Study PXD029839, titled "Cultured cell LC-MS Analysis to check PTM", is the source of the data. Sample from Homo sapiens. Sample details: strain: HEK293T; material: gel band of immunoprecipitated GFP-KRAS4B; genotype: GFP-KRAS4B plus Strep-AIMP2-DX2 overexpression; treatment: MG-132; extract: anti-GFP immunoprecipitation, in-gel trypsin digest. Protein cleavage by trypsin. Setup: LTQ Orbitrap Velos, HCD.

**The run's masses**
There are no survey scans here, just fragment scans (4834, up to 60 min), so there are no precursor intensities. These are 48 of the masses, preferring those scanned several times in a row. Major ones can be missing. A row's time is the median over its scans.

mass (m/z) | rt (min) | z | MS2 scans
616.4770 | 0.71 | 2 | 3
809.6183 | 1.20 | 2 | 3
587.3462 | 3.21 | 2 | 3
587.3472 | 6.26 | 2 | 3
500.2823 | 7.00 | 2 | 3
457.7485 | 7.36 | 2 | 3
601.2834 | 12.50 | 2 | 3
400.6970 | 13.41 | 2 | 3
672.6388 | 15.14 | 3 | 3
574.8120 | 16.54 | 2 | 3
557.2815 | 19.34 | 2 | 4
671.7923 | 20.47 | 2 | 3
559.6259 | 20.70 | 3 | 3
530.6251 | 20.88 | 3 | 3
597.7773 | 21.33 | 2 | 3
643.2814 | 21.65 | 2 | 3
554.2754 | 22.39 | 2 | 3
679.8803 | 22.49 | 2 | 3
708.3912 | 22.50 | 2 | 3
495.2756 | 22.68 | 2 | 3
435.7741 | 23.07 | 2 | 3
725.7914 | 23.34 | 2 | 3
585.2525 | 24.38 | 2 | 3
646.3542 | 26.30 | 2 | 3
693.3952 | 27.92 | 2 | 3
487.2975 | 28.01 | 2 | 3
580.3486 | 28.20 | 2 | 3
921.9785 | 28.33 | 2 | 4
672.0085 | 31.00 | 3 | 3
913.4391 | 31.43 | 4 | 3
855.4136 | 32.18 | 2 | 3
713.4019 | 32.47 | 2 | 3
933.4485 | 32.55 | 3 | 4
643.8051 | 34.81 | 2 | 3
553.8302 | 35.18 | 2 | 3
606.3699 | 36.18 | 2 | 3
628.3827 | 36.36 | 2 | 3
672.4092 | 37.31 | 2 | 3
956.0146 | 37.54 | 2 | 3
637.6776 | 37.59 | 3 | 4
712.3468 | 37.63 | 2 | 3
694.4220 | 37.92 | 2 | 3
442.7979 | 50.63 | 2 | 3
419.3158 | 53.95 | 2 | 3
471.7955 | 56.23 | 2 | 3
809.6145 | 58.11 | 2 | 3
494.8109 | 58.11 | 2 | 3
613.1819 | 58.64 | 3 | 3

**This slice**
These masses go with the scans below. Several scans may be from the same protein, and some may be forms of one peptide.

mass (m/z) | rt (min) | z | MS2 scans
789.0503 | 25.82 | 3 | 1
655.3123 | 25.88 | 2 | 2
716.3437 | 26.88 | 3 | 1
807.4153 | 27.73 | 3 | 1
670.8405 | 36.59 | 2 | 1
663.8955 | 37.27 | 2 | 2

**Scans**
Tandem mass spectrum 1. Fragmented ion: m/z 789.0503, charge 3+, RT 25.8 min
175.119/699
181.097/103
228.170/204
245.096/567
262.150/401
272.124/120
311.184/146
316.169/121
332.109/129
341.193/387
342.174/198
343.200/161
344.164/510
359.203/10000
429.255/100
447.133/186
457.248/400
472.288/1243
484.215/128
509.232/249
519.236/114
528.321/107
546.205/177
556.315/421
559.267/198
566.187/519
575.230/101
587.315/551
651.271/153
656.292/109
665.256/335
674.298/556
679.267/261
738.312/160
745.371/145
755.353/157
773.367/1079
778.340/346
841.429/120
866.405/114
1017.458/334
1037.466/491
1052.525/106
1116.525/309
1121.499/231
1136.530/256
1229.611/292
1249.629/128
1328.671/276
Fragment ions: 175.119 is y1 +R | 262.150 is y2 +S | 359.203 is y3 +P | 472.288 is y4 +L | 587.315 is y5 +D | 738.312 is y6 +C(+47.98) | 866.405 is y7 +K | 1037.466 is y9 +GN | 519.236 is y9^2 | 1136.530 is y10 +V | 1249.629 is y11 +L | 228.170 is b2 +VK | 343.200 is b3 +D | 559.267 is b5 +SE | 674.298 is b6 +D | 773.367 is b7 +V | 1017.458 is b9 +PM(+15.99) | 509.232 is b9^2 | 1116.525 is b10 +V | 1229.611 is b11 +L | 1328.671 is b12 +V | 341.193 is y3-H2O | 342.174 is y3-NH3 | 656.292 is b6-H2O | 755.353 is b7-H2O | 1052.525 is b10-CH4SO | 745.371 is a7 | 245.096 is int(PM(+15.99)) | 332.109 is int(DSE) | 344.164 is int(VPM(+15.99)) | 447.133 is int(DSED) | 457.248 is int(PM(+15.99)VL) | 556.315 is int(PM(+15.99)VLV)
Suggested sequence: VKDSEDVPM(+15.99)VLVGNKC(+47.98)DLPSR - 0.75; VKDSEDVP(+15.99)MVLVGNKC(+47.98)DLPSR - 0.15
The fragments leave the site open.

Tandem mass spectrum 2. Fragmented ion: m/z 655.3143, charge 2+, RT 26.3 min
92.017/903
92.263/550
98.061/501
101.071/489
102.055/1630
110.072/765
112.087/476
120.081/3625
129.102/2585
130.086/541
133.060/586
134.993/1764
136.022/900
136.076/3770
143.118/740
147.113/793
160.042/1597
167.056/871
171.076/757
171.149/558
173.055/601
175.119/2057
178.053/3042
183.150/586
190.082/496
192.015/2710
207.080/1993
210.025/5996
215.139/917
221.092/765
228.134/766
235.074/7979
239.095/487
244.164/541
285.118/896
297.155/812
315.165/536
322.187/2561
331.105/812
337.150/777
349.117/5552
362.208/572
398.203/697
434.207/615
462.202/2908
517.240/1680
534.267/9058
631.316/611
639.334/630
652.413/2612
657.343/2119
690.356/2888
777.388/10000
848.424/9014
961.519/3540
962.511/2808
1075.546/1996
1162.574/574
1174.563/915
Fragment ions: 322.187 is y2 +RF | 534.267 is y4 +PD | 690.356 is y6 +GV | 777.388 is y7 +S | 848.424 is y8 +A | 1075.546 is y10 +NL | 1162.574 is y11 +S | 235.074 is b2 +M(+15.99)S | 349.117 is b3 +N | 462.202 is b4 +L | 517.240 is y4-NH3 | 171.076 is b2-CH4SO | 285.118 is b3-CH4SO | 331.105 is b3-H2O | 398.203 is b4-CH4SO | 207.080 is a2 | 434.207 is a4 | 228.134 is int(NL) | 297.155 is int(SNL-H2O) | 315.165 is int(SNL) | 112.087 is immonium R-NH3 | 120.081 is immonium F
Suggested sequence: M(+15.99)SNLASGVPDRF - 0.99

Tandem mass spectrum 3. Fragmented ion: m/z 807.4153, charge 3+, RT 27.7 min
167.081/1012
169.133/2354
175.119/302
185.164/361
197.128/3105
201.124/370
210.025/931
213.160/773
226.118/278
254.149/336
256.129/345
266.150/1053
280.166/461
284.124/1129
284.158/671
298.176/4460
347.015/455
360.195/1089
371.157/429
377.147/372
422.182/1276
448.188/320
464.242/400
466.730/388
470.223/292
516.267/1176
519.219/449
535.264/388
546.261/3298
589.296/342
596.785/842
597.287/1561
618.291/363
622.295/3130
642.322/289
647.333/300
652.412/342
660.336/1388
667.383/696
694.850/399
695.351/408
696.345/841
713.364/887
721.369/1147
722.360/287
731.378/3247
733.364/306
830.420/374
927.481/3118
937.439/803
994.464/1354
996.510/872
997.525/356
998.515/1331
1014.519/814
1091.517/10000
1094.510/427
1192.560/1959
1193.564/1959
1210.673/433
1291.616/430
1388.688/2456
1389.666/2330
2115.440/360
Fragment ions: 175.119 is y1 +R | 422.182 is y3 +SC(+57.02) | 535.264 is y4 +I | 622.295 is y5 +S | 721.369 is y6 +V | 937.439 is y8 +ES | 994.464 is y9 +G | 1091.517 is y10 +P | 546.261 is y10^2 | 1192.560 is y11 +T | 596.785 is y11^2 | 1291.616 is y12 +V | 830.420 is y16^2 | 213.160 is b2 +IV | 360.195 is b3 +M(+15.99) | 589.296 is b5 +TQ | 185.164 is a2 | 256.129 is int(APS) | 280.166 is int(VTP-H2O) | 284.124 is int(PGE) | 298.176 is int(VTP) | 371.157 is int(PGES) | 377.147 is int(M(+15.99)TQ) | 448.188 is int(SISC(+57.02)) | 470.223 is int(PGESV) | 1193.564 is y11 isotope
Suggested sequence: IVM(+15.99)TQTAPSALVTPGESVSISC(+57.02)R - 0.85

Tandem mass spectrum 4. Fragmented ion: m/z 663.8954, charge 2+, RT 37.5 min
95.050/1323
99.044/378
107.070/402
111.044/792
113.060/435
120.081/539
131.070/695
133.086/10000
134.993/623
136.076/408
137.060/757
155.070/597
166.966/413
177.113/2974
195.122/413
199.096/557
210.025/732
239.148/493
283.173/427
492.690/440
Fragment ions: none
Suggested sequence: unknown

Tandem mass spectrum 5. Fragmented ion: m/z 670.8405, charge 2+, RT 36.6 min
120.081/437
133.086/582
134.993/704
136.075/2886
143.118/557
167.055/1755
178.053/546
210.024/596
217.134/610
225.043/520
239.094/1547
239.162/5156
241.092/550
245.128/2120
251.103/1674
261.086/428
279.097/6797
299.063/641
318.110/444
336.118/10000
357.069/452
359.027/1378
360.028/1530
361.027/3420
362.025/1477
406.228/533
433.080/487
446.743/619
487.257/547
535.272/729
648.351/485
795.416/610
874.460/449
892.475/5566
Fragment ions: 406.228 is y4 | 535.272 is y5 +E | 648.351 is y6 +L | 795.416 is y7 +F | 892.475 is y8 +P | 446.743 is y8^2 | 874.460 is y8-H2O | 120.081 is immonium F | 136.075 is immonium Y
Suggested sequence: EYGVPFLETSAK - 0.90

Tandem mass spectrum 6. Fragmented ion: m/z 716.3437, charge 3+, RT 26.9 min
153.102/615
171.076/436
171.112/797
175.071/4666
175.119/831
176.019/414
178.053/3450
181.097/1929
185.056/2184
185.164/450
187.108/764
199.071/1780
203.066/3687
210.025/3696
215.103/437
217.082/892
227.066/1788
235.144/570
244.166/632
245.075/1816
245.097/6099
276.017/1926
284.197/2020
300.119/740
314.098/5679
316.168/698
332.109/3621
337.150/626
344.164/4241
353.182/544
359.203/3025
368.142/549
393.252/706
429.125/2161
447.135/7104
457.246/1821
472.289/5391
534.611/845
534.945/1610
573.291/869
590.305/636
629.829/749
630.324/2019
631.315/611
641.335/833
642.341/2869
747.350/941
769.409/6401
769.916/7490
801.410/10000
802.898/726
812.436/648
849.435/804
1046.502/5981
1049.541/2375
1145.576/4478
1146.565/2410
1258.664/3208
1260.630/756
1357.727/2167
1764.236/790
Fragment ions: 175.119 is y1 +R | 359.203 is y3 +PS | 472.289 is y4 +L | 747.350 is y6 +C(+57.02)D | 1046.502 is y9 +GNK | 1145.576 is y10 +V | 573.291 is y10^2 | 1258.664 is y11 +L | 629.829 is y11^2 | 1357.727 is y12 +V | 801.410 is y14^2 +PM(+15.99) | 203.066 is b2 +DS | 332.109 is b3 +E | 447.135 is b4 +D | 769.409 is y14-CH4SO^2 | 185.056 is b2-H2O | 314.098 is b3-H2O | 429.125 is b4-H2O | 175.071 is a2 | 187.108 is int(DV-CO) | 199.071 is int(SE-H2O) | 215.103 is int(DV) | 217.082 is int(SE) | 227.066 is int(ED-H2O) | 245.075 is int(ED) | 245.097 is int(PM(+15.99)) | 344.164 is int(VPM(+15.99)) | 457.246 is int(PM(+15.99)VL) | 769.916 is y14-CH4SO^2 isotope
Suggested sequence: DSEDVPM(+15.99)VLVGNKC(+57.02)DLPSR - 0.98

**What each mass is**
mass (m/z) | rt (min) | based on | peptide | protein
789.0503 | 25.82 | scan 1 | VKDSEDVPM(+15.99)VLVGNKC(+47.98)DLPSR (site uncertain) | KRAS
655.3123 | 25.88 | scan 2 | M(+15.99)SNLASGVPDRF | -
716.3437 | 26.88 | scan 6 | DSEDVPM(+15.99)VLVGNKC(+57.02)DLPSR | KRAS
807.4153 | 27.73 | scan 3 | IVM(+15.99)TQTAPSALVTPGESVSISC(+57.02)R | -
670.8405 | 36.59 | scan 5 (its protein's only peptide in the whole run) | EYGVPFLETSAK | RAB37 (rests on one peptide)
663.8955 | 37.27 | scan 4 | unlabelled | -

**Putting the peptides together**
- Scans 1 and 6: 2 peptides of GTPase KRas (KRAS, P01116). These scans cover residues 103-123 of its 189 residues.